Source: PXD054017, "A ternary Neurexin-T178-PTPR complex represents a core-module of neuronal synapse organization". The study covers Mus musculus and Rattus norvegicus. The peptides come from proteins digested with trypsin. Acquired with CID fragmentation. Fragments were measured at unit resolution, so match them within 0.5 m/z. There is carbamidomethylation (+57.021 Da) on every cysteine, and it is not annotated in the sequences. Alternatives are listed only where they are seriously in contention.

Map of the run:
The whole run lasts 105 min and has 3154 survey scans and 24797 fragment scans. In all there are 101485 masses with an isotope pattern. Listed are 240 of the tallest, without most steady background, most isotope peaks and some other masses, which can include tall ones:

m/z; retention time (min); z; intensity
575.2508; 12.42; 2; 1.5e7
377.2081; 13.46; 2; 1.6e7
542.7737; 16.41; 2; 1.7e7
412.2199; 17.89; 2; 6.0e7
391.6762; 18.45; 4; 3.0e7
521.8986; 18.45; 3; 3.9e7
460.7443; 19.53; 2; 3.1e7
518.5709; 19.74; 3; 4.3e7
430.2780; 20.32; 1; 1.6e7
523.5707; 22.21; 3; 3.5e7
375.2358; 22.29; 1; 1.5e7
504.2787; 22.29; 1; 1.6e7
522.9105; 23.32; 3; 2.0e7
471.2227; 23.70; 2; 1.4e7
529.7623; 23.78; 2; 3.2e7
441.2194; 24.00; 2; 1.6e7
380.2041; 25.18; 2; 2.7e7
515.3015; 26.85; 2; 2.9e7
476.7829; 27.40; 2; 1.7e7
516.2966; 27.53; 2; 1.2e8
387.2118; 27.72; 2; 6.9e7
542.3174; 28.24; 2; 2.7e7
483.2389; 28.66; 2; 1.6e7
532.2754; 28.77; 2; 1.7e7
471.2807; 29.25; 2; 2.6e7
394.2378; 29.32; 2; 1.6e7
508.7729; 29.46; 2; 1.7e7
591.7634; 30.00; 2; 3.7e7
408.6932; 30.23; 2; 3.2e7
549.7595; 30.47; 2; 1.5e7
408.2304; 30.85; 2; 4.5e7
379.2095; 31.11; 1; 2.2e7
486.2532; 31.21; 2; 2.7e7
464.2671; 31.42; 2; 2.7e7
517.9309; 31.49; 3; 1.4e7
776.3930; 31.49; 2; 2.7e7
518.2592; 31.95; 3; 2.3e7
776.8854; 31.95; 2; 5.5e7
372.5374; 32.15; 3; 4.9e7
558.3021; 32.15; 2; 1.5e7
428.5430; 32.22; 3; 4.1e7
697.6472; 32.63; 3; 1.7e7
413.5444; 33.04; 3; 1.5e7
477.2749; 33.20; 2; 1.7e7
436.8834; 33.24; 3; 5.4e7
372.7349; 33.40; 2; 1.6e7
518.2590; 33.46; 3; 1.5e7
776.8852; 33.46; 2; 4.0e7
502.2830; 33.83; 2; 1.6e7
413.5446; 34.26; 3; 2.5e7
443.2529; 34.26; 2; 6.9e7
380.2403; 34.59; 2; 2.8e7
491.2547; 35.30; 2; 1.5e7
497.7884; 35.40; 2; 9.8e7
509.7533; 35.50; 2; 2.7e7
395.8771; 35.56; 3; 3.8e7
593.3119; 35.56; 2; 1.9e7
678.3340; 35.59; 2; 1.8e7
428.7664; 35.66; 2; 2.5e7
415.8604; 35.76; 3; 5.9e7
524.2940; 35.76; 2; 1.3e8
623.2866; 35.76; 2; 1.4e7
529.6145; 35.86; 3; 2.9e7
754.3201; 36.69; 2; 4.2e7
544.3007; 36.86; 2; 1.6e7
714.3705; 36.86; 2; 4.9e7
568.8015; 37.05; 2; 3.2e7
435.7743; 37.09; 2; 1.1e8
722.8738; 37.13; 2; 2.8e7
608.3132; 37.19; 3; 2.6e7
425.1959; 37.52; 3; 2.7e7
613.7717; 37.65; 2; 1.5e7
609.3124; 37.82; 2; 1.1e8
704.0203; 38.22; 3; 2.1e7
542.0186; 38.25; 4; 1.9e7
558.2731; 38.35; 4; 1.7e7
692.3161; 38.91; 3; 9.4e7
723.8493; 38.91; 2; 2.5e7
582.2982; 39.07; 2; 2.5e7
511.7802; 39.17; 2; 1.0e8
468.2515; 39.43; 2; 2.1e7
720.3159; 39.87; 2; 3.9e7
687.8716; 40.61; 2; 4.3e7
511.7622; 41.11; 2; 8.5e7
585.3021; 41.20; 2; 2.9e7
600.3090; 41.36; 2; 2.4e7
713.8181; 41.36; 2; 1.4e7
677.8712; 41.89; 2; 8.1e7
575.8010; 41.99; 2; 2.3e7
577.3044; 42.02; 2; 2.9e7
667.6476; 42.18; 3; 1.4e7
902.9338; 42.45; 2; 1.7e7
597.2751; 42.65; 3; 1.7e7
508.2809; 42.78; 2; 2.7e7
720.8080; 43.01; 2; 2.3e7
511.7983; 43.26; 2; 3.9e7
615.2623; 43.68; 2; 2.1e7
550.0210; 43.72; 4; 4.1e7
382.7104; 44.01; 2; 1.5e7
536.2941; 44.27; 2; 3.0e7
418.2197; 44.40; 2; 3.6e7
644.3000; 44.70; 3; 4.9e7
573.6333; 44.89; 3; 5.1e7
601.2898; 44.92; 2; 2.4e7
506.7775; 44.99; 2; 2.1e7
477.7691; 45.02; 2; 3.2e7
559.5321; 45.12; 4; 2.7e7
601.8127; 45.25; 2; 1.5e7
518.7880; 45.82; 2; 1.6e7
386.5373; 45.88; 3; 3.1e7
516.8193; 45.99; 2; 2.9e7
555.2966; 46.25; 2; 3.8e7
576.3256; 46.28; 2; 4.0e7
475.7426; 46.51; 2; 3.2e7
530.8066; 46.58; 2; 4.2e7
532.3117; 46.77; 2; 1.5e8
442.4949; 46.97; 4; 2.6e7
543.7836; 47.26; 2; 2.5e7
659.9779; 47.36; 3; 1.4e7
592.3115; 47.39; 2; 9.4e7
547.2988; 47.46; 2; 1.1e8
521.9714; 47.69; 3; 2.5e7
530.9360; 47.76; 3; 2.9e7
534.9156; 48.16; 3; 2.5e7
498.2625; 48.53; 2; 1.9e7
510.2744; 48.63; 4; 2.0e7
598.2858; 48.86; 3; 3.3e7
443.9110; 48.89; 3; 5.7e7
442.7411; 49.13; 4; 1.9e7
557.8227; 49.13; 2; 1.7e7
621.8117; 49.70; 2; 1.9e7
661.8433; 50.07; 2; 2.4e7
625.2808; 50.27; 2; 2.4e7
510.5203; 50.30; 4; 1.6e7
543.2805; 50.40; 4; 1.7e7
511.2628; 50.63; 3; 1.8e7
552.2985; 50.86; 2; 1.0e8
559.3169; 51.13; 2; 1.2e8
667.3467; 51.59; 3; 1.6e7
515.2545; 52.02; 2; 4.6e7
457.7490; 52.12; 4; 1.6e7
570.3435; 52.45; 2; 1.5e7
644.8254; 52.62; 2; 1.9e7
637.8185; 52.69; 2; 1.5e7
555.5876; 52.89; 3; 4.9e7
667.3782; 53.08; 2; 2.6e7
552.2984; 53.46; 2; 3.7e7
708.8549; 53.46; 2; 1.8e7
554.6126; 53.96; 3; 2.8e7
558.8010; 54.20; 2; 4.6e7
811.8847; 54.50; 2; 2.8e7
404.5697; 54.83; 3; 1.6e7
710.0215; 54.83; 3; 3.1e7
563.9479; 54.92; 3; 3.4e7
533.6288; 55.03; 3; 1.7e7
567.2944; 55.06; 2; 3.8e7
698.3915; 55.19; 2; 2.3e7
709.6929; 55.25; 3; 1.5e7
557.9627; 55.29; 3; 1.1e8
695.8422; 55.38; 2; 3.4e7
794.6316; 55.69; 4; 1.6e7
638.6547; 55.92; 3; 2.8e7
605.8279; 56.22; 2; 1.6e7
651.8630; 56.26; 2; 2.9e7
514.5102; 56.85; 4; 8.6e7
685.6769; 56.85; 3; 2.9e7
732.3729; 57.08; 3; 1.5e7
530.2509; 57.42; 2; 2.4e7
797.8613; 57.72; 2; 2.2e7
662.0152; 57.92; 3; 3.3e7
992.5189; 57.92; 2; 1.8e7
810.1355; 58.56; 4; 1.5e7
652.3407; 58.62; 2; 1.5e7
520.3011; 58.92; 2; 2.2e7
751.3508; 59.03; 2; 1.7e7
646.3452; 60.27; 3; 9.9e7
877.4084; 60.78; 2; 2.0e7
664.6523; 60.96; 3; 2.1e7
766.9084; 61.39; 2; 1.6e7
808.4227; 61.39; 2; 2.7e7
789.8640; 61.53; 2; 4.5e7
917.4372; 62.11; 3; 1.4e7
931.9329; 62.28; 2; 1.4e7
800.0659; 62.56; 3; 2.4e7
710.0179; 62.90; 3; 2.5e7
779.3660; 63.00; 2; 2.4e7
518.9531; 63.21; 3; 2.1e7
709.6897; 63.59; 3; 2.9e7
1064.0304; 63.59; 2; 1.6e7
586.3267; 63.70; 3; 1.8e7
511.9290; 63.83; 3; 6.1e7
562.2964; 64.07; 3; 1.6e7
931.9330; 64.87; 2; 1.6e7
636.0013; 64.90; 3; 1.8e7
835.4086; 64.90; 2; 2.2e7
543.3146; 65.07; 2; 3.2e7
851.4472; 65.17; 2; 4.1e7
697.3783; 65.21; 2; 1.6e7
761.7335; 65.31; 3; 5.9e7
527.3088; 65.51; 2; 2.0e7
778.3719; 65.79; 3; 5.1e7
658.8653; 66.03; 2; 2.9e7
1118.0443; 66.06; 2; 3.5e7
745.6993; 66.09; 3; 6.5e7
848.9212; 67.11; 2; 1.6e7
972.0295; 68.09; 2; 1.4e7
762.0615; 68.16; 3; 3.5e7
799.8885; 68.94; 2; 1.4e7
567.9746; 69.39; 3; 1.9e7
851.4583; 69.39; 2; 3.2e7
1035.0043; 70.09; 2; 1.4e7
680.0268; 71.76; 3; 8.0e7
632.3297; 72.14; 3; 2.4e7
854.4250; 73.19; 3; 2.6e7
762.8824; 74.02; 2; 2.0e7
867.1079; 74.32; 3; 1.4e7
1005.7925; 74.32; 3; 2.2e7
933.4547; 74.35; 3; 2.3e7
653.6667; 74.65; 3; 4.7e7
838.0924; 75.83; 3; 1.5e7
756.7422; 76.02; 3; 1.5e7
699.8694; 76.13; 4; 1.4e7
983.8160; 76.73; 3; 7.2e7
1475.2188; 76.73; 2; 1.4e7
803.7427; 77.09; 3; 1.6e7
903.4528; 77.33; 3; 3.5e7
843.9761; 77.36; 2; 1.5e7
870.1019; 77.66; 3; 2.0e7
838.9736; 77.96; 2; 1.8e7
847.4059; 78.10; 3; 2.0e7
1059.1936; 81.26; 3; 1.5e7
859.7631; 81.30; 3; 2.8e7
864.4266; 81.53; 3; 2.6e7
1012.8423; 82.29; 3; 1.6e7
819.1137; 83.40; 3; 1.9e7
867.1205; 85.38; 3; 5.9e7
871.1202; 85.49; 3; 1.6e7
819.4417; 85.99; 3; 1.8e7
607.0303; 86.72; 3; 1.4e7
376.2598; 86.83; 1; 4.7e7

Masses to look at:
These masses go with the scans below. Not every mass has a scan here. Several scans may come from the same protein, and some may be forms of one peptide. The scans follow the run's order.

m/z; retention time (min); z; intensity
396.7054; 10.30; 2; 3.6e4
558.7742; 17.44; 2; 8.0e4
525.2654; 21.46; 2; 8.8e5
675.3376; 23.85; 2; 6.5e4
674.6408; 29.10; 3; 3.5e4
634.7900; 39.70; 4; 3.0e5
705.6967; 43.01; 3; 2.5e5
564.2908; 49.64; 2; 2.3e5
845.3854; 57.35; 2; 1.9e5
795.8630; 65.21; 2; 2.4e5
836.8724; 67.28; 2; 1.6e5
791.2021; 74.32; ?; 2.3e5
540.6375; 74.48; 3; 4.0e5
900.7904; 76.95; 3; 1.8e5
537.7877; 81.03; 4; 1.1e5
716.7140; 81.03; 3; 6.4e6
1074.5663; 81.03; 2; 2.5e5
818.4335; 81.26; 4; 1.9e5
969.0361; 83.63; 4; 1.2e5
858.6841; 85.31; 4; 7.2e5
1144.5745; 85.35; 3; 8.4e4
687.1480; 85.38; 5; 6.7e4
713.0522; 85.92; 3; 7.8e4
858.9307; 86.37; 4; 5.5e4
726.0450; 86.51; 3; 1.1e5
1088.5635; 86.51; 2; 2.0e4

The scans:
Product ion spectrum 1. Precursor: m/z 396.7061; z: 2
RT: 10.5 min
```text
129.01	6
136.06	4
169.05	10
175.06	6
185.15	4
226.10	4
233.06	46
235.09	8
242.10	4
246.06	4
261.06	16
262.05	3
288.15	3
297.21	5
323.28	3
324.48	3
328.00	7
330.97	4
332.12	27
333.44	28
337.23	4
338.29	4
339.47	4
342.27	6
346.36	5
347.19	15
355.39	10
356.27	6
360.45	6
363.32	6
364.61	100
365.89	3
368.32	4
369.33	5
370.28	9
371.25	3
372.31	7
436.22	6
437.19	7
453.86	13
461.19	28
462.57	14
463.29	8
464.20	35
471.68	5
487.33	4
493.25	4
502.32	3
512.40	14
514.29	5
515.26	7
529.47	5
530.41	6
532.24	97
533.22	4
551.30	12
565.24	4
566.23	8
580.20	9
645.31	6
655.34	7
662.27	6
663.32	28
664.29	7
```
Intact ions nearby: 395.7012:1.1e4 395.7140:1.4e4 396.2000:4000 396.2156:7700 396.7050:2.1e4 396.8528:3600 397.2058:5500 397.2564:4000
Ion assignments:
  175.06 y(1)+
  233.06 a(2)+
  246.06 y(2)+
  261.06 b(2)+
  332.12 b(3)+
  347.19 y(3)+
  461.19 y(4)+
  514.29 y(5)-H2O+
  515.26 y(5)-NH3+
  532.24 y(5)+
  533.22 y(5)+ 13C
  645.31 y(6)+
Candidates:
1. M[Oxidation]IANTAR 99%
Protein: Rap guanine nucleotide exchange factor 4 (Rapgef4, Q9EQZ6)

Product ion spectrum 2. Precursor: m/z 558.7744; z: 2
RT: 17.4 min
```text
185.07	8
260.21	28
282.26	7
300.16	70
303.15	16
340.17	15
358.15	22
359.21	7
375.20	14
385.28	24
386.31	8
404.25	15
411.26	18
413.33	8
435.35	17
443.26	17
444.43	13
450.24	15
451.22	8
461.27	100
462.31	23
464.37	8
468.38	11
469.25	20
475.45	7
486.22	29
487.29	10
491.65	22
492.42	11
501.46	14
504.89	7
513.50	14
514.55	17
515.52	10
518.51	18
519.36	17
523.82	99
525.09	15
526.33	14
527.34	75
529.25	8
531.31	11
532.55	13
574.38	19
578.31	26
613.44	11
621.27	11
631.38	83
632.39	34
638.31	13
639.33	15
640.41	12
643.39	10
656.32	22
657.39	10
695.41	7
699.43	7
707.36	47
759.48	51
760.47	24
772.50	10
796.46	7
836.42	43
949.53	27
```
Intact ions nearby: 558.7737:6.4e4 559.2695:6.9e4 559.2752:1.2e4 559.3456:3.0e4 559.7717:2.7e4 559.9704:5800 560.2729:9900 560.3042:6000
Ion assignments:
  303.15 y(3)+
  340.17 b(4)-H2O+
  358.15 b(4)+
  359.21 b(4)+ 13C
  404.25 y(4)+
  443.26 y(5)-H2O+
  461.27 y(5)+
  462.31 y(5)+ 13C
  469.25 b(5)-NH3+
  486.22 b(5)+
  487.29 b(5)+ 13C
  501.46 y(11)++
  574.38 y(6)+
  631.38 y(7)+
  632.39 y(7)+ 13C
  638.31 b(7)-H2O+
  639.33 b(7)-NH3+
  656.32 b(7)+
  657.39 b(7)+ 13C
  695.41 b(8)-H2O+
  759.48 y(8)+
  760.47 y(8)+ 13C
  796.46 b(9)-H2O+
Candidates:
1. DGGQQGLGTGAR 99%
Protein: VPS10 domain-containing receptor SorCS1 (Sorcs1, Q9JLC4)

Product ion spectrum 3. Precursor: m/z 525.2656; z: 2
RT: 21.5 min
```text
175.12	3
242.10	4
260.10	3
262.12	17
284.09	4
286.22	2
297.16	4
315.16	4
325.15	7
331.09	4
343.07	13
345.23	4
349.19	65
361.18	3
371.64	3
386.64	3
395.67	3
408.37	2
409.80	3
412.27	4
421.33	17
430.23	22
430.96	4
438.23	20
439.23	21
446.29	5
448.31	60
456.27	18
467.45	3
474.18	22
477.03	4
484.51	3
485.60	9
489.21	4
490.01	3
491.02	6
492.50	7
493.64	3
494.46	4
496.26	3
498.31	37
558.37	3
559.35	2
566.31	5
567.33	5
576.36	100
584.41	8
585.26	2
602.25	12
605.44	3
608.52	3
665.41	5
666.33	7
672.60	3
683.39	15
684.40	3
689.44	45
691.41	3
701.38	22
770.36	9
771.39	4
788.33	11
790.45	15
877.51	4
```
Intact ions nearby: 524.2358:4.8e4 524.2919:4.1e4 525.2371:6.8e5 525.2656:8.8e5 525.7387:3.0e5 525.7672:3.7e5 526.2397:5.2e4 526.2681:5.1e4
Ion assignments:
  175.12 y(1)+
  242.10 b(3)-H2O+
  260.10 b(3)+
  262.12 y(2)+
  343.07 b(4)-H2O+
  345.23 y(6)++
  349.19 y(3)+
  361.18 b(4)+
  430.23 y(4)-H2O+ or y(8)-H2O++
  439.23 y(8)++
  448.31 y(4)+
  456.27 b(5)-H2O+
  474.18 b(5)+
  558.37 y(5)-H2O+
  576.36 y(5)+
  602.25 b(6)+
  683.39 b(7)-H2O+
  689.44 y(6)+
  701.38 b(7)+
  770.36 b(8)-H2O+
  788.33 b(8)+
  790.45 y(7)+
  877.51 y(8)+
Candidates:
1. GDSTLQVSSR 99%
Protein: Protein LYRIC (Mtdh, Q80WJ7)

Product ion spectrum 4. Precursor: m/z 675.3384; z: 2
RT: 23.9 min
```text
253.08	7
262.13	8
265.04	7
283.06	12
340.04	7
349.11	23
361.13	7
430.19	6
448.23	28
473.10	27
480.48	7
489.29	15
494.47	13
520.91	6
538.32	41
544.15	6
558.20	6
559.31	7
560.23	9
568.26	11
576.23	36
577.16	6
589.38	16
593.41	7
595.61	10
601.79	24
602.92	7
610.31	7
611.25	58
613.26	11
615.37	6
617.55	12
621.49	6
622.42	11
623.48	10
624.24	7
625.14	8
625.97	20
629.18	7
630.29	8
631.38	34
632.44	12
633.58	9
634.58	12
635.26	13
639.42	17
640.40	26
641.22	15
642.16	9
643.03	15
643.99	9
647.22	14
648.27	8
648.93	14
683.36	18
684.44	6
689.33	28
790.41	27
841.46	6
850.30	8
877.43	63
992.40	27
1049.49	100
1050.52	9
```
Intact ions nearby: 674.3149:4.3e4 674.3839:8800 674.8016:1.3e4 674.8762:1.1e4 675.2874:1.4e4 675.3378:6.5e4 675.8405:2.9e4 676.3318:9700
Against scan 3, this peptide measures about 300.15 Da heavier. Recurring here: scan 3's y(2)+, y(3)+, y(4)+, y(5)+, y(6)+, y(7)+ and y(8)+. Moved by the same mass, divided by the ion's charge: scan 3's b(3)+ to 560.23 (b(6)+ here), y(8)++ to 589.38 (y(11)++ here).
Ion assignments:
  262.13 y(2)+
  283.06 b(3)-H2O+
  340.04 b(4)-H2O+
  349.11 y(3)+
  448.23 y(4)+
  473.10 b(5)+
  558.20 y(5)-H2O+
  559.31 y(5)-NH3+
  560.23 b(6)+
  576.23 y(5)+
  577.16 y(5)+ 13C
  589.38 y(11)++
  689.33 y(6)+
  790.41 y(7)+
  877.43 y(8)+
  992.40 y(9)+
  1049.49 y(10)+
  1050.52 y(10)+ 13C
Candidates:
1. [Formyl]-SGKGDSTLQVSSR 65%
2. S[Formyl]GKGDSTLQVSSR 25%
3. something else 10%
The peaks do not settle the modification site.
Protein: Protein LYRIC (Mtdh, Q80WJ7)

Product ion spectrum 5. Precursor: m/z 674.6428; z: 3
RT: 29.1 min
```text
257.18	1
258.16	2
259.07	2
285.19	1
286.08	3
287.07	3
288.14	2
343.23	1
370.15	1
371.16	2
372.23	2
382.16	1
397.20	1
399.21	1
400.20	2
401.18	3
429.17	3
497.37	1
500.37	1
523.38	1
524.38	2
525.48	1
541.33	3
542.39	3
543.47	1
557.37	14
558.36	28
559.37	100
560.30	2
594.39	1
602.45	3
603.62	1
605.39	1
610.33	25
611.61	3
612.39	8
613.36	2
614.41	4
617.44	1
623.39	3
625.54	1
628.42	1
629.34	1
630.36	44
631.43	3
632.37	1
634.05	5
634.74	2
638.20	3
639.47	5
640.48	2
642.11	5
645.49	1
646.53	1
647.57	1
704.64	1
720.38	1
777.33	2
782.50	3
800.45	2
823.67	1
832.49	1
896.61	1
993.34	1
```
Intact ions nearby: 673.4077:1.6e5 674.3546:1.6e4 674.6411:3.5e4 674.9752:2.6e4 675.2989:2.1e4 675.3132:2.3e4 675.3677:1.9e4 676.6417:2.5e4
Ion assignments:
  614.41 b(6)+
  623.39 b(11)++
  777.33 y(8)+
  782.50 b(7)-H2O+
  800.45 b(7)+
Candidates:
1. KTEPSAWTQDTGDTNAN[Deamidated]GK 55%
2. KTEPSAWTQDTGDTN[Deamidated]ANGK 25%
3. something else 20%
The peaks do not settle the modification site.
Protein: Protein LYRIC (Mtdh, Q80WJ7), if the peptide is right

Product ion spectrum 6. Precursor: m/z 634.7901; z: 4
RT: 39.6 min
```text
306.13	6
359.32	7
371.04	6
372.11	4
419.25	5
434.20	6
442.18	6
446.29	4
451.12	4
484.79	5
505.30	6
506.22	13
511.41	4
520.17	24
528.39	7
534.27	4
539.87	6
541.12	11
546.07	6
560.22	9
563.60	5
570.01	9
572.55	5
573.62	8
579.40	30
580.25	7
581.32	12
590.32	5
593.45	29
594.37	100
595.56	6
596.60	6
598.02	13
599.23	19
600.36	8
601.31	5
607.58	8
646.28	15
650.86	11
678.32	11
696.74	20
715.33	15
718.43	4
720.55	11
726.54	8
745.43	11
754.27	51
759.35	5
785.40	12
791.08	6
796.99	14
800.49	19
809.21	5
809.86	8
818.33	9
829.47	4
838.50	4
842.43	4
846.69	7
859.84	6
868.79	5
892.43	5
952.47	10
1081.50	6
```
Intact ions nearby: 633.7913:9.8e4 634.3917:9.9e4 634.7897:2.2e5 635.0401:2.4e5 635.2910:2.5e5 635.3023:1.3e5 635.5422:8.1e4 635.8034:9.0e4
Ion assignments:
  359.32 b(3)+
  560.22 y(10)++
  646.28 y(12)++
  696.74 y(13)++
  718.43 y(6)+
  745.43 y(14)-H2O++
  754.27 y(14)++
  800.49 b(7)+
  818.33 y(15)++
  868.79 y(16)++
Candidates:
1. KTEPSAWTQDTGDTNAN[Deamidated]GKDWGR 65%
2. KTEPSAWTQDTGDTN[Deamidated]ANGKDWGR 20%
3. something else 15%
The peaks do not settle the modification site.
Protein: Protein LYRIC (Mtdh, Q80WJ7)

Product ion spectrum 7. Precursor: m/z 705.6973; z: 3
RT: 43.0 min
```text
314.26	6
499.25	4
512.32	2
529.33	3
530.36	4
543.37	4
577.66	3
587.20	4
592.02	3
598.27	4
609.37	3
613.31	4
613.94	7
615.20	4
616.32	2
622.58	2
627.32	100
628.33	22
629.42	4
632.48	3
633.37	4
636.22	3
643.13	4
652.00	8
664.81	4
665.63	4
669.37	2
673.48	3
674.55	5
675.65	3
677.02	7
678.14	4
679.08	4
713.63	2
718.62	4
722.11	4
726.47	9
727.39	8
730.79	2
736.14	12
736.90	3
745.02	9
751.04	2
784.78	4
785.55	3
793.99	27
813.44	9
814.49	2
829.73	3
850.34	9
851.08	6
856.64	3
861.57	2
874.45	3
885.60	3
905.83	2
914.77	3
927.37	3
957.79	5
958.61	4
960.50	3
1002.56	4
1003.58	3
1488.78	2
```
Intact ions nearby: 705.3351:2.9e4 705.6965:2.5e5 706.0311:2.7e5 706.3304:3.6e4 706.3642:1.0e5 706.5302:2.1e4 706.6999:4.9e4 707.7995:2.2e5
Ion assignments:
  529.33 b(5)+
  530.36 y(6)+
  598.27 b(6)-H2O+
  609.37 y(7)-H2O+
  627.32 y(7)+
  628.33 y(7)+ 13C
  652.00 b(11)++
  726.47 y(8)+
  736.14 b(13)-H2O++
  745.02 b(13)++
  793.99 y(15)++
  813.44 y(9)+
  814.49 y(9)+ 13C
  850.34 y(16)++
  874.45 b(8)+
  927.37 y(10)+
  1002.56 b(9)+
  1003.58 b(9)+ 13C
  1488.78 b(13)+
Candidates:
1. LSSQLSEEKWNSVPPASAGK 99%
Protein: Protein LYRIC (Mtdh, Q80WJ7)

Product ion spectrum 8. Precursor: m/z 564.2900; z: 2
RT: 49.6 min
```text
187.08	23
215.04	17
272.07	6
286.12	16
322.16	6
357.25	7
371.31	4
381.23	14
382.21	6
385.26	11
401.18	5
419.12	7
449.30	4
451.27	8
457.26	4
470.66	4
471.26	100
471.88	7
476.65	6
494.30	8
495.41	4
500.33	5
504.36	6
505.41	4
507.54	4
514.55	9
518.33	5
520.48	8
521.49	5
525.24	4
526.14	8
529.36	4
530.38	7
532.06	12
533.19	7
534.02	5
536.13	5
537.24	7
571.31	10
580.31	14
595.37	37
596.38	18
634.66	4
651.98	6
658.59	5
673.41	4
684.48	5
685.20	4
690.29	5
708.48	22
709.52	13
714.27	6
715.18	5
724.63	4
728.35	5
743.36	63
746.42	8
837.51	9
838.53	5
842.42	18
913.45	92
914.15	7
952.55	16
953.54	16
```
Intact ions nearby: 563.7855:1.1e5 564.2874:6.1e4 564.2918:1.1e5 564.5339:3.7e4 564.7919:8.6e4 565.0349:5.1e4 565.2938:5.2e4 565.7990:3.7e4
Ion assignments:
  187.08 a(2)+
  215.04 b(2)+
  286.12 b(3)+
  322.16 y(2)+
  357.25 a(4)+
  385.26 b(4)+
  451.27 y(3)+
  457.26 y(7)++
  530.38 b(5)-H2O+
  580.31 y(4)+
  743.36 y(5)+
  842.42 y(6)+
  913.45 y(7)+
  953.54 b(8)+
Candidates:
1. TIAVYEEFR 99%
Protein: VPS10 domain-containing receptor SorCS1 (Sorcs1, Q9JLC4)

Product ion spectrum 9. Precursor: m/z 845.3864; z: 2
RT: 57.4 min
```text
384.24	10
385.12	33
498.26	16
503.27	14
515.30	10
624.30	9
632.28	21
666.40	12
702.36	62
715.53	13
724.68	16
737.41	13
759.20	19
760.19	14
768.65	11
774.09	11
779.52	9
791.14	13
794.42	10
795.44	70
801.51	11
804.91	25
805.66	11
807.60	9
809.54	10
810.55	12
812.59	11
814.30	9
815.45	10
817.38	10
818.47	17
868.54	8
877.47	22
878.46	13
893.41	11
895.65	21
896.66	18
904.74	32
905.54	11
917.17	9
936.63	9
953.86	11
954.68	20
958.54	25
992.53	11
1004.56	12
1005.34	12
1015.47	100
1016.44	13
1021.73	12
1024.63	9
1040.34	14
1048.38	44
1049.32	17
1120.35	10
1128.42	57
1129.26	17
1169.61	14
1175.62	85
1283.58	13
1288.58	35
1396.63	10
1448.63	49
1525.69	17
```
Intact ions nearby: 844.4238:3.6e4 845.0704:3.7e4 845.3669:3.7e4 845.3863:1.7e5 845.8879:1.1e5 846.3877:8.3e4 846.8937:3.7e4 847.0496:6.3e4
Ion assignments:
  384.24 b(3)-H2O+
  385.12 b(3)-NH3+
  498.26 b(4)-NH3+
  503.27 y(4)+
  515.30 b(4)+
  632.28 y(5)+
  795.44 y(6)+
  877.47 b(7)-H2O+
  878.46 b(7)-H2O+ 13C
  958.54 y(7)+
  1015.47 y(8)+
  1016.44 y(8)+ 13C
  1175.62 y(9)+
  1283.58 b(10)-H2O+
  1288.58 y(10)+
  1396.63 b(11)-H2O+
  1448.63 y(11)+
  1525.69 b(12)-H2O+
Candidates:
1. QICLCGYYENLEK 99%
Protein: Rap guanine nucleotide exchange factor 4 (Rapgef4, Q9EQZ6)

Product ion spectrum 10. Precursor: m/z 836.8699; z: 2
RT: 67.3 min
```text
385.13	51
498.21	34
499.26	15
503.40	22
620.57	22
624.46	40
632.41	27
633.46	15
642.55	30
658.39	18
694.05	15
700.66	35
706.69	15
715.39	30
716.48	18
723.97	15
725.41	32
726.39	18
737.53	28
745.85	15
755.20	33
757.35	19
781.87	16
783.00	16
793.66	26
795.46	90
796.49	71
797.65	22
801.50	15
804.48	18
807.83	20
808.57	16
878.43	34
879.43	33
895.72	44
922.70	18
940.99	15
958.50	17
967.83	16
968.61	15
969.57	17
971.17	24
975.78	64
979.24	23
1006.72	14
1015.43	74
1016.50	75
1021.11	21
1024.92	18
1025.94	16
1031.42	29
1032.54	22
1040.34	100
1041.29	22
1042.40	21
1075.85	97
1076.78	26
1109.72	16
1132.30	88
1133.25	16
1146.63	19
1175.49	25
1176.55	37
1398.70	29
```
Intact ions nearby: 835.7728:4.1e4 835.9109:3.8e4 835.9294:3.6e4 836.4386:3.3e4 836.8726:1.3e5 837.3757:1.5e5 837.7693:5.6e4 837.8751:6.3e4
Against scan 9, this peptide measures about 17.03 Da lighter. Shared peaks include that scan's y(4)+, y(5)+, y(6)+, y(7)+, y(8)+ and y(9)+. Shifted by that mass: that scan's b(4)+ to 498.21.
Ion assignments:
  385.13 b(3)+
  498.21 b(4)+
  499.26 b(4)+ 13C
  503.40 y(4)+
  632.41 y(5)+
  633.46 y(5)+ 13C
  658.39 b(5)+
  715.39 b(6)+
  795.46 y(6)+
  878.43 b(7)+
  958.50 y(7)+
  1015.43 y(8)+
  1175.49 y(9)+
Candidates:
1. [Gln->pyro-Glu]-QICLCGYYENLEK 99%
Protein: Rap guanine nucleotide exchange factor 4 (Rapgef4, Q9EQZ6)

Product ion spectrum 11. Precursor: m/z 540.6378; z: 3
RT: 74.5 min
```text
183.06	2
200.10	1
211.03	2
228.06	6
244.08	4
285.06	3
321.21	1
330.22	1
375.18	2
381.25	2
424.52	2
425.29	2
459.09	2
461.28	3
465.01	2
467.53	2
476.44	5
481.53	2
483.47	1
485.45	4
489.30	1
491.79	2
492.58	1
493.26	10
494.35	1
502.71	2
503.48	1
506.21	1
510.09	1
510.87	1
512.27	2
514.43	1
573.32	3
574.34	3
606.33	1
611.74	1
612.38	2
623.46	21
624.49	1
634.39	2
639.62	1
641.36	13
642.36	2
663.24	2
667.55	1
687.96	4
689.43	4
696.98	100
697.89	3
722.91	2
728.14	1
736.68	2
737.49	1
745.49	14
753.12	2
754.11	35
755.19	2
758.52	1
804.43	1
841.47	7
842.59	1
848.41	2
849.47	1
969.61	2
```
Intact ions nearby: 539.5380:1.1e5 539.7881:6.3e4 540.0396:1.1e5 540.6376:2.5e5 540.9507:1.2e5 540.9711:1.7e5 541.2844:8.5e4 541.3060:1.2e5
Ion assignments:
  228.06 b(2)+
  244.08 y(2)+
  375.18 b(3)+
  381.25 y(3)+
  465.01 y(11)+++
  476.44 y(8)-H2O++
  485.45 y(8)++
  623.46 y(10)++
  641.36 y(5)+
  642.36 y(5)+ 13C
  687.96 y(11)-H2O++
  696.98 y(11)++
  754.11 y(12)++
  841.47 y(7)+
  842.59 y(7)+ 13C
Candidates:
1. LNFYLQSLLFHPK 50%
2. LNFYIQSLLFHPK 50%
Mass alone cannot separate the I and L versions.
Protein: VPS10 domain-containing receptor SorCS1 (Sorcs1, Q9JLC4)

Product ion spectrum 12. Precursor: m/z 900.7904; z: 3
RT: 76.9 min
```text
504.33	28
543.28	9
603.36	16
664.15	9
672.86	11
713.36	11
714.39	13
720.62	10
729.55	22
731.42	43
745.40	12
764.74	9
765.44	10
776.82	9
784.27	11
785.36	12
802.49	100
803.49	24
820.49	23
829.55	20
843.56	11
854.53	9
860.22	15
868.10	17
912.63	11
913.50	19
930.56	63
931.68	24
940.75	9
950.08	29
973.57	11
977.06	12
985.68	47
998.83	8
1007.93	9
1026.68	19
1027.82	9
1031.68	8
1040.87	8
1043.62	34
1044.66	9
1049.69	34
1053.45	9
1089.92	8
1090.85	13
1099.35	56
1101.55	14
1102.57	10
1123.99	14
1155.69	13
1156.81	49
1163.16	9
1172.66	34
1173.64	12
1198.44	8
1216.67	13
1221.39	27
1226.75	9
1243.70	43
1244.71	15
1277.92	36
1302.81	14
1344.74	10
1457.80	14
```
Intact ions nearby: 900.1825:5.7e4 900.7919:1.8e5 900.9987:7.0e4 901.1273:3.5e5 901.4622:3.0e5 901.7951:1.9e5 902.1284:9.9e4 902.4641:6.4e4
Ion assignments:
  504.33 y(4)+
  543.28 b(5)+
  603.36 y(5)+
  672.86 b(12)++
  714.39 y(6)-NH3+
  729.55 b(13)++
  731.42 y(6)+
  745.40 b(7)+
  802.49 y(7)+
  803.49 y(7)+ 13C
  820.49 b(15)-H2O++
  829.55 b(15)++
  913.50 y(8)-NH3+
  930.56 y(8)+
  931.68 y(8)+ 13C
  950.08 b(17)++
  973.57 b(9)+
  985.68 b(18)++
  1043.62 y(9)+
  1044.66 y(9)+ 13C
  1049.69 b(19)++
  1089.92 b(20)-H2O++
  1099.35 b(20)++
  1101.55 b(10)+
  1102.57 b(10)+ 13C
  1156.81 b(21)++
  1172.66 y(10)+
  1173.64 y(10)+ 13C
  1216.67 b(11)+
  1221.39 b(22)++ or y(22)-H2O++
  1243.70 y(11)+
  1244.71 y(11)+ 13C
  1277.92 b(23)++
  1344.74 b(12)+
  1457.80 b(13)+
Candidates:
1. KLDGETTDLQDQIAELQAQVDELK 99%
Protein: Myosin-10 (Myh10, Q61879)

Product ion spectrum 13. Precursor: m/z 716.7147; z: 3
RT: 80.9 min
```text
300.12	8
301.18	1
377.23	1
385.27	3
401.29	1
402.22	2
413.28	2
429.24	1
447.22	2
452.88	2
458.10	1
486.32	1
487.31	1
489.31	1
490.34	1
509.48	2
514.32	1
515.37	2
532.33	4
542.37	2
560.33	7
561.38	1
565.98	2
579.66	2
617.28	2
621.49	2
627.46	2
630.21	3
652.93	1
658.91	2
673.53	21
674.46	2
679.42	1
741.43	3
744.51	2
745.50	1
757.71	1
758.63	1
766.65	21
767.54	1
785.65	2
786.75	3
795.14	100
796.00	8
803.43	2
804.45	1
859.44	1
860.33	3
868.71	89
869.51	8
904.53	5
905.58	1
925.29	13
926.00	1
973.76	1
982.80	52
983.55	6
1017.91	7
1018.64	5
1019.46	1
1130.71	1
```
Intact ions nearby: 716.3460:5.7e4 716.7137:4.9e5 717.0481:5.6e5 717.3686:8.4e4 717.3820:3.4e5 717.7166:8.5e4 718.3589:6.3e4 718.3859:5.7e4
Ion assignments:
  300.12 b(3)+
  385.27 a(4)+
  413.28 b(4)+
  452.88 y(7)++
  509.48 y(8)++
  532.33 a(5)+
  560.33 b(5)+
  561.38 b(5)+ 13C
  630.21 y(10)++
  673.53 y(11)++
  741.43 y(6)+
  766.65 y(12)++
  795.14 y(13)++
  803.43 b(7)+
  804.45 b(7)+ 13C
  868.71 y(14)++
  904.53 y(7)+
  905.58 y(7)+ 13C
  925.29 y(15)++
  982.80 y(16)++
  1018.64 b(9)+
  1019.46 b(9)+ 13C
Candidates:
1. LADLFGWSQLIYNHITTR 99%
Protein: Alpha-adducin (Add1, Q9QYC0)

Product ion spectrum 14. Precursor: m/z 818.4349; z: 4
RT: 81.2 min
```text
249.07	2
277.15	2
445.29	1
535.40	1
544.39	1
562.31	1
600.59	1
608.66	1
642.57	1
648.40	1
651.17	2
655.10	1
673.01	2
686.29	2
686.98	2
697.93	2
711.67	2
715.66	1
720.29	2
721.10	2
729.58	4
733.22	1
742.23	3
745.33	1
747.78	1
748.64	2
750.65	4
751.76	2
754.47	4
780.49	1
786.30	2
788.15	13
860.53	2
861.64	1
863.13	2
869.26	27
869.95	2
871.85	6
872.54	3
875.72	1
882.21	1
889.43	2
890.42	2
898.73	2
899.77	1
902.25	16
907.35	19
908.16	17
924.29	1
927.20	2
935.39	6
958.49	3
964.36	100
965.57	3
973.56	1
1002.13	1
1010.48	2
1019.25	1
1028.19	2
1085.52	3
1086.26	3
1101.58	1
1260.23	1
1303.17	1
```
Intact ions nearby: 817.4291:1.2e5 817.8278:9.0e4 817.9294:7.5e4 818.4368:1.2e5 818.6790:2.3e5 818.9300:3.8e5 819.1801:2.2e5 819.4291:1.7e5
Ion assignments:
  651.17 y(11)++
  686.29 y(12)++
  729.58 b(13)++
  750.65 y(13)++
  860.53 b(8)+
  861.64 b(8)+ 13C
  871.85 y(15)++
  907.35 y(16)++
  958.49 y(8)+
  1085.52 y(19)++
Candidates:
1. KLDGETTDLQDQIAELQAQVDELKVQLTK with an M+1 precursor 50%
2. KLDGETTDLQDQIAELQAQ[Deamidated]VDELKVQLTK 15%
3. KLDGETTDLQDQIAELQ[Deamidated]AQVDELKVQLTK 15%
4. something else 20%
Protein: Myosin-10 (Myh10, Q61879), if the peptide is right

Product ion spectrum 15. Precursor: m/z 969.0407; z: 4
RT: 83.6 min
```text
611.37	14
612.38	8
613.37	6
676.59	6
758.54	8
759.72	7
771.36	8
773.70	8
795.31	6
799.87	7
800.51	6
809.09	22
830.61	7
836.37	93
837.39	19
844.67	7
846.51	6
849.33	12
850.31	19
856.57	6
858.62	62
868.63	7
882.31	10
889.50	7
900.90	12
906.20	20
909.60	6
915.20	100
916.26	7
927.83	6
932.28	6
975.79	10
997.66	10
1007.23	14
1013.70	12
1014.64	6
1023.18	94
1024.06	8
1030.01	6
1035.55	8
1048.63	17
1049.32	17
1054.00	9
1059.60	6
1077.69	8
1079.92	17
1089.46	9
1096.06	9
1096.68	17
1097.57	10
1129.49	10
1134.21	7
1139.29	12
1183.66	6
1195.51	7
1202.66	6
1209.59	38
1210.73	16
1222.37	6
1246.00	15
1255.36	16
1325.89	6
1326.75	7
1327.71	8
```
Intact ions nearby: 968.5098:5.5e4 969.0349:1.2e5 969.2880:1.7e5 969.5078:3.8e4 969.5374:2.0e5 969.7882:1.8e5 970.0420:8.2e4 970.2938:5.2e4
Ion assignments:
  771.36 b(8)+
  809.09 b(16)++
  836.37 y(7)+
  837.39 y(7)+ 13C
  858.62 b(17)++
  868.63 b(9)+
  906.20 b(18)-H2O++
  915.20 b(18)++
  1023.18 y(19)++
  1048.63 y(9)+ or b(21)++
  1079.92 y(20)++
  1129.49 y(21)++
  1195.51 y(10)+
  1202.66 b(12)-H2O+
  1209.59 b(25)-H2O++
Candidates:
1. SLVEATGIPSQHILVAVLPGLPTAAELFVLPYQDGTR 90%
Protein: VPS10 domain-containing receptor SorCS1 (Sorcs1, Q9JLC4)

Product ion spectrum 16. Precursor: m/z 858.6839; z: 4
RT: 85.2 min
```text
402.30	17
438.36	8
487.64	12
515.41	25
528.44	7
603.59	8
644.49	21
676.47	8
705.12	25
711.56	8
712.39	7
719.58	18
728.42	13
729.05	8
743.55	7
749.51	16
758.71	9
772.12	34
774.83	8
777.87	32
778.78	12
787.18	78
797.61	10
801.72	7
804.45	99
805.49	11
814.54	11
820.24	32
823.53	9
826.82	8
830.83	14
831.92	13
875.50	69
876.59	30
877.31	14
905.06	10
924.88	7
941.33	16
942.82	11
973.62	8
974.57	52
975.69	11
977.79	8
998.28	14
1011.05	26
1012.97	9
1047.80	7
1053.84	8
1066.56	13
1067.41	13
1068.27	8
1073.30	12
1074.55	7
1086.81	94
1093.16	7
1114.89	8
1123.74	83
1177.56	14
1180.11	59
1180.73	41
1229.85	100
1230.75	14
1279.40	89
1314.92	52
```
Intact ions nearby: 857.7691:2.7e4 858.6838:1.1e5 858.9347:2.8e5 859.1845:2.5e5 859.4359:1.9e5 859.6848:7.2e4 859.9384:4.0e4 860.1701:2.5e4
Ion assignments:
  402.30 y(3)+
  438.36 y(7)++ or b(9)-H2O++
  515.41 y(4)+
  644.49 y(5)+
  705.12 b(14)++
  711.56 b(19)+++
  719.58 y(12)++
  749.51 b(20)+++
  787.18 b(21)+++
  804.45 y(6)+
  805.49 y(6)+ 13C
  820.24 b(22)+++
  875.50 y(7)+
  876.59 y(7)+ 13C
  974.57 y(8)+
  975.69 y(8)+ 13C
  998.28 b(18)++
  1011.05 b(27)+++
  1012.97 y(16)++
  1053.84 b(28)+++
  1066.56 b(19)++
  1086.81 b(29)+++
  1123.74 b(20)++
  1177.56 y(19)++
  1180.11 b(21)++
  1229.85 b(22)++
  1279.40 b(23)++
  1314.92 b(24)++
Candidates:
1. NHGLVSVGESVEEAFYYIHNLVVACEIQVR 99%
Protein: Alpha-adducin (Add1, Q9QYC0)

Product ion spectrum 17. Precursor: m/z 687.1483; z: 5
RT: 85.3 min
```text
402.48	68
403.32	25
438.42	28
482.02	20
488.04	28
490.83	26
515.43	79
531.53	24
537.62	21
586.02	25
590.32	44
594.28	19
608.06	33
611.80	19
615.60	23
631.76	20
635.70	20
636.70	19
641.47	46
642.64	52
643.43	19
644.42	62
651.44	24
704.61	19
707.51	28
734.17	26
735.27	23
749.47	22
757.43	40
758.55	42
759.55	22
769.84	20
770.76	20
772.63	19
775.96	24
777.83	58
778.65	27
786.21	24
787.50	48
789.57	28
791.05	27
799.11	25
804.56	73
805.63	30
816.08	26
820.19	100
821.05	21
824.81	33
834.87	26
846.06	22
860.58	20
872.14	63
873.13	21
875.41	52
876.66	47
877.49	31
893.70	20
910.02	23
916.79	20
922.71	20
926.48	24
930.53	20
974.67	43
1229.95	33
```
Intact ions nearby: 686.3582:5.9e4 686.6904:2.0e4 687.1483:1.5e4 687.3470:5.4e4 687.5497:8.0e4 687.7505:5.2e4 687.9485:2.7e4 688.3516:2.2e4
The same neutral mass as scan 16, in a different charge state and at about the same time. The peaks in common include scan 16's b(22)++, b(22)+++, y(3)+, y(4)+, y(5)+, y(6)+, y(7)+ and y(8)+.
Ion assignments:
  402.48 y(3)+
  403.32 y(3)+ 13C
  438.42 y(7)++ or b(9)-H2O++
  488.04 y(8)++
  490.83 b(10)++
  515.43 y(4)+
  537.62 y(9)++
  644.42 y(5)+
  707.51 b(7)+
  787.50 b(21)+++ or y(6)-NH3+
  804.56 y(6)+
  805.63 y(6)+ 13C
  820.19 b(22)+++
  875.41 y(7)+
  893.70 b(9)+
  974.67 y(8)+
  1229.95 b(22)++
Candidates:
1. NHGLVSVGESVEEAFYYIHNLVVACEIQVR 99%
Protein: Alpha-adducin (Add1, Q9QYC0)

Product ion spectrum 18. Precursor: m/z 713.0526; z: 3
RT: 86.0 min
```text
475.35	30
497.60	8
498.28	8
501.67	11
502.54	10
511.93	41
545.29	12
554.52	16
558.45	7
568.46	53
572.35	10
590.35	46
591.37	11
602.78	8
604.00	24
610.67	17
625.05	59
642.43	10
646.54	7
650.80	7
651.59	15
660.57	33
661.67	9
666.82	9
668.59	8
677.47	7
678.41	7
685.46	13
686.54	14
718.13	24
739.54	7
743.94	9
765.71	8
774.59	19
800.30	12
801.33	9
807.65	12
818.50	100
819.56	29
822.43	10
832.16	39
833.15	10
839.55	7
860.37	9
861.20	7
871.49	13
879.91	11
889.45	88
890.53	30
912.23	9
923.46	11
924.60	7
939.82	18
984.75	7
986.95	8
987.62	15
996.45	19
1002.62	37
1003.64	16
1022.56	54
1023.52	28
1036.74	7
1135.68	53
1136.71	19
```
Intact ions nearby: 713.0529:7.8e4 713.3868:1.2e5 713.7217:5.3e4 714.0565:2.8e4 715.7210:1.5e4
Ion assignments:
  475.35 y(5)+
  511.93 b(9)++
  558.45 y(11)++
  568.46 b(10)++
  572.35 y(6)-H2O+
  590.35 y(6)+
  591.37 y(6)+ 13C
  625.05 b(11)++
  651.59 b(12)-H2O++
  660.57 b(12)++
  677.47 b(6)-H2O+
  685.46 y(7)-H2O+
  718.13 b(13)++
  765.71 b(14)-H2O++
  774.59 b(14)++
  818.50 y(8)+
  819.56 y(8)+ 13C
  832.16 b(15)++
  871.49 y(9)-H2O+
  889.45 y(9)+
  890.53 y(9)+ 13C
  923.46 b(8)+
  924.60 b(8)+ 13C
  939.82 b(18)++
  1002.62 y(10)+
  1003.64 y(10)+ 13C
  1022.56 b(9)+
  1023.52 b(9)+ 13C
  1135.68 b(10)+
  1136.71 b(10)+ 13C
Candidates:
1. TDVHELLDVIIADLDGGTIK 99%
Protein: Myotubularin-related protein 13 (Sbf2, E9PXF8)

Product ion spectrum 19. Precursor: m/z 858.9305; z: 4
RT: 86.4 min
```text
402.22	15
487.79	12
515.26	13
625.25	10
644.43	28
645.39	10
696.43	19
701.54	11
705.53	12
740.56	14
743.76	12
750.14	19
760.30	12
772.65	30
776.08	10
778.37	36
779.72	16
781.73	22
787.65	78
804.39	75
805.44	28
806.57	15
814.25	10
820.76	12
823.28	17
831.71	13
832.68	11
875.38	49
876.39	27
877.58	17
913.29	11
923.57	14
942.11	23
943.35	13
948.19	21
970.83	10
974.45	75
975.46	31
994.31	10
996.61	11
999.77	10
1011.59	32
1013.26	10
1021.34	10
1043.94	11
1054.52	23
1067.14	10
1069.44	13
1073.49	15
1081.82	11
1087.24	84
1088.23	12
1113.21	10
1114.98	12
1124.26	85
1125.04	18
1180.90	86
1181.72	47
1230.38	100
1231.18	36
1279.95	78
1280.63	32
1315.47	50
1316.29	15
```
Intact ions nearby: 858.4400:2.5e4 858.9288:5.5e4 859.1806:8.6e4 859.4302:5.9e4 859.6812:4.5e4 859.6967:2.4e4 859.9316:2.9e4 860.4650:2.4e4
Against scan 16, this peptide measures about 0.99 Da heavier. Shared peaks include scan 16's b(21)+++, b(29)+++, y(3)+, y(4)+, y(5)+, y(6)+, y(7)+ and y(8)+.
Ion assignments:
  402.22 y(3)+
  487.79 y(8)++
  515.26 y(4)+
  644.43 y(5)+
  645.39 y(5)+ 13C
  705.53 b(14)++
  776.08 y(13)++
  787.65 b(21)+++
  804.39 y(6)+
  805.44 y(6)+ 13C
  875.38 y(7)+
  942.11 b(17)++
  974.45 y(8)+
  975.46 y(8)+ 13C
  1067.14 b(19)++
  1073.49 y(9)+
  1087.24 b(29)+++
  1124.26 b(20)++
  1180.90 b(21)++
  1230.38 b(22)++
  1279.95 b(23)++
  1315.47 b(24)++
Candidates:
1. N[Deamidated]HGLVSVGESVEEAFYYIHNLVVACEIQVR 50%
2. NHGLVSVGESVEEAFYYIHN[Deamidated]LVVACEIQVR 25%
3. something else 25%
The peaks do not settle the modification site.
Protein: Alpha-adducin (Add1, Q9QYC0), if the peptide is right

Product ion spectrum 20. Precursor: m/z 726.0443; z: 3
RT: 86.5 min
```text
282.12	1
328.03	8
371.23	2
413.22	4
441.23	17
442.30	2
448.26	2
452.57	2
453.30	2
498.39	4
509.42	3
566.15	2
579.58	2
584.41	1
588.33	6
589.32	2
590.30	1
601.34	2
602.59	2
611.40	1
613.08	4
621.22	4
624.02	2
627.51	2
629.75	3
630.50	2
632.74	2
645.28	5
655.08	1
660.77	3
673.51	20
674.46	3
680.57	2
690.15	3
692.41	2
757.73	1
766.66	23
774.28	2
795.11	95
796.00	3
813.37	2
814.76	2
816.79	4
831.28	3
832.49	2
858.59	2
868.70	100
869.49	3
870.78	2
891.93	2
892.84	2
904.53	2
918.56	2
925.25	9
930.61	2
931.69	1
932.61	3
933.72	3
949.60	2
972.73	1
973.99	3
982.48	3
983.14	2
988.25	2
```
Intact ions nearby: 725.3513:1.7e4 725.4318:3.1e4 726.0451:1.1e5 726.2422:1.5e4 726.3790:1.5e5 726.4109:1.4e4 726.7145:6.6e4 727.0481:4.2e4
Compared with scan 13, the neutral mass is about 27.99 Da heavier. Recurring here: that scan's y(7)+, y(8)++, y(10)++, y(11)++, y(13)++, y(14)++, y(15)++ and y(16)++. Moved by the same mass: scan 13's b(3)+ to 328.03, b(4)+ to 441.23, b(5)+ to 588.33, b(7)+ to 831.28.
Ion assignments:
  328.03 b(3)+
  441.23 b(4)+
  442.30 b(4)+ 13C
  509.42 y(8)++
  588.33 b(5)+
  589.32 b(5)+ 13C
  629.75 y(10)++
  645.28 b(6)+
  673.51 y(11)++
  766.66 y(12)++ or b(13)-H2O++
  795.11 y(13)++
  831.28 b(7)+
  868.70 y(14)++
  904.53 y(7)+
  925.25 y(15)++
  982.48 y(16)++
Candidates:
1. [Formyl]-LADLFGWSQLIYNHITTR 90%
Protein: Alpha-adducin (Add1, Q9QYC0)

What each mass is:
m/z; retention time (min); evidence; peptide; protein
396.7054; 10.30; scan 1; M[Oxidation]IANTAR; Rapgef4
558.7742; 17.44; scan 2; DGGQQGLGTGAR; Sorcs1
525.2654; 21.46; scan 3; GDSTLQVSSR; Mtdh
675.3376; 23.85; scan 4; [Formyl]-SGKGDSTLQVSSR (site uncertain); Mtdh
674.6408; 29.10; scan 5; KTEPSAWTQDTGDTNAN[Deamidated]GK (uncertain); Mtdh, if the peptide is right
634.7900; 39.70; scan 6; KTEPSAWTQDTGDTNAN[Deamidated]GKDWGR (site uncertain); Mtdh
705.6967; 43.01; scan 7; LSSQLSEEKWNSVPPASAGK; Mtdh
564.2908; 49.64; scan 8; TIAVYEEFR; Sorcs1
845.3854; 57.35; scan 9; QICLCGYYENLEK; Rapgef4
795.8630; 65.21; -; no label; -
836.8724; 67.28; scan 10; [Gln->pyro-Glu]-QICLCGYYENLEK; Rapgef4
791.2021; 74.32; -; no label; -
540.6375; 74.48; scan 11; LNFYLQSLLFHPK (I or L uncertain); Sorcs1
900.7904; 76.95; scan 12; KLDGETTDLQDQIAELQAQVDELK; Myh10
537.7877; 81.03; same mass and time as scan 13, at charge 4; LADLFGWSQLIYNHITTR; Add1
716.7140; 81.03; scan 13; LADLFGWSQLIYNHITTR; Add1
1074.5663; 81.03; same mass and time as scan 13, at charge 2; LADLFGWSQLIYNHITTR; Add1
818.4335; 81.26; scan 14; KLDGETTDLQDQIAELQAQVDELKVQLTK with an M+1 precursor (uncertain); Myh10, if the peptide is right
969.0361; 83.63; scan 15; SLVEATGIPSQHILVAVLPGLPTAAELFVLPYQDGTR; Sorcs1
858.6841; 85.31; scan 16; NHGLVSVGESVEEAFYYIHNLVVACEIQVR; Add1
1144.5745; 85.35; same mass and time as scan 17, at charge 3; NHGLVSVGESVEEAFYYIHNLVVACEIQVR; Add1
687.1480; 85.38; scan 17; NHGLVSVGESVEEAFYYIHNLVVACEIQVR; Add1
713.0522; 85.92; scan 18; TDVHELLDVIIADLDGGTIK; Sbf2
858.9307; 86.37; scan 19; N[Deamidated]HGLVSVGESVEEAFYYIHNLVVACEIQVR (uncertain); Add1, if the peptide is right
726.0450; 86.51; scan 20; [Formyl]-LADLFGWSQLIYNHITTR; Add1
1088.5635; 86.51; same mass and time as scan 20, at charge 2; [Formyl]-LADLFGWSQLIYNHITTR; Add1

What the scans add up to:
- Scans 1, 9 and 10: 2 peptides of Rap guanine nucleotide exchange factor 4 (Rapgef4, Q9EQZ6). These scans cover residues 54-66 and 953-959 of its 1011 residues.
- Scans 2, 8, 11 and 15: 4 peptides of VPS10 domain-containing receptor SorCS1 (Sorcs1, Q9JLC4). These scans cover residues 134-145, 270-282, 968-976 and 1007-1043 of its 1167 residues.
- Scans 3, 4, 6 and 7: 4 peptides of Protein LYRIC (Mtdh, Q80WJ7). These scans cover residues 261-273, 292-311 and 313-335 of its 579 residues. Scan 5 may belong here too.
- Scans 13, 16, 17 and 20: 2 peptides of Alpha-adducin (Add1, Q9QYC0). These scans cover residues 155-172 and 301-330 of its 735 residues. Scan 19 may belong here too.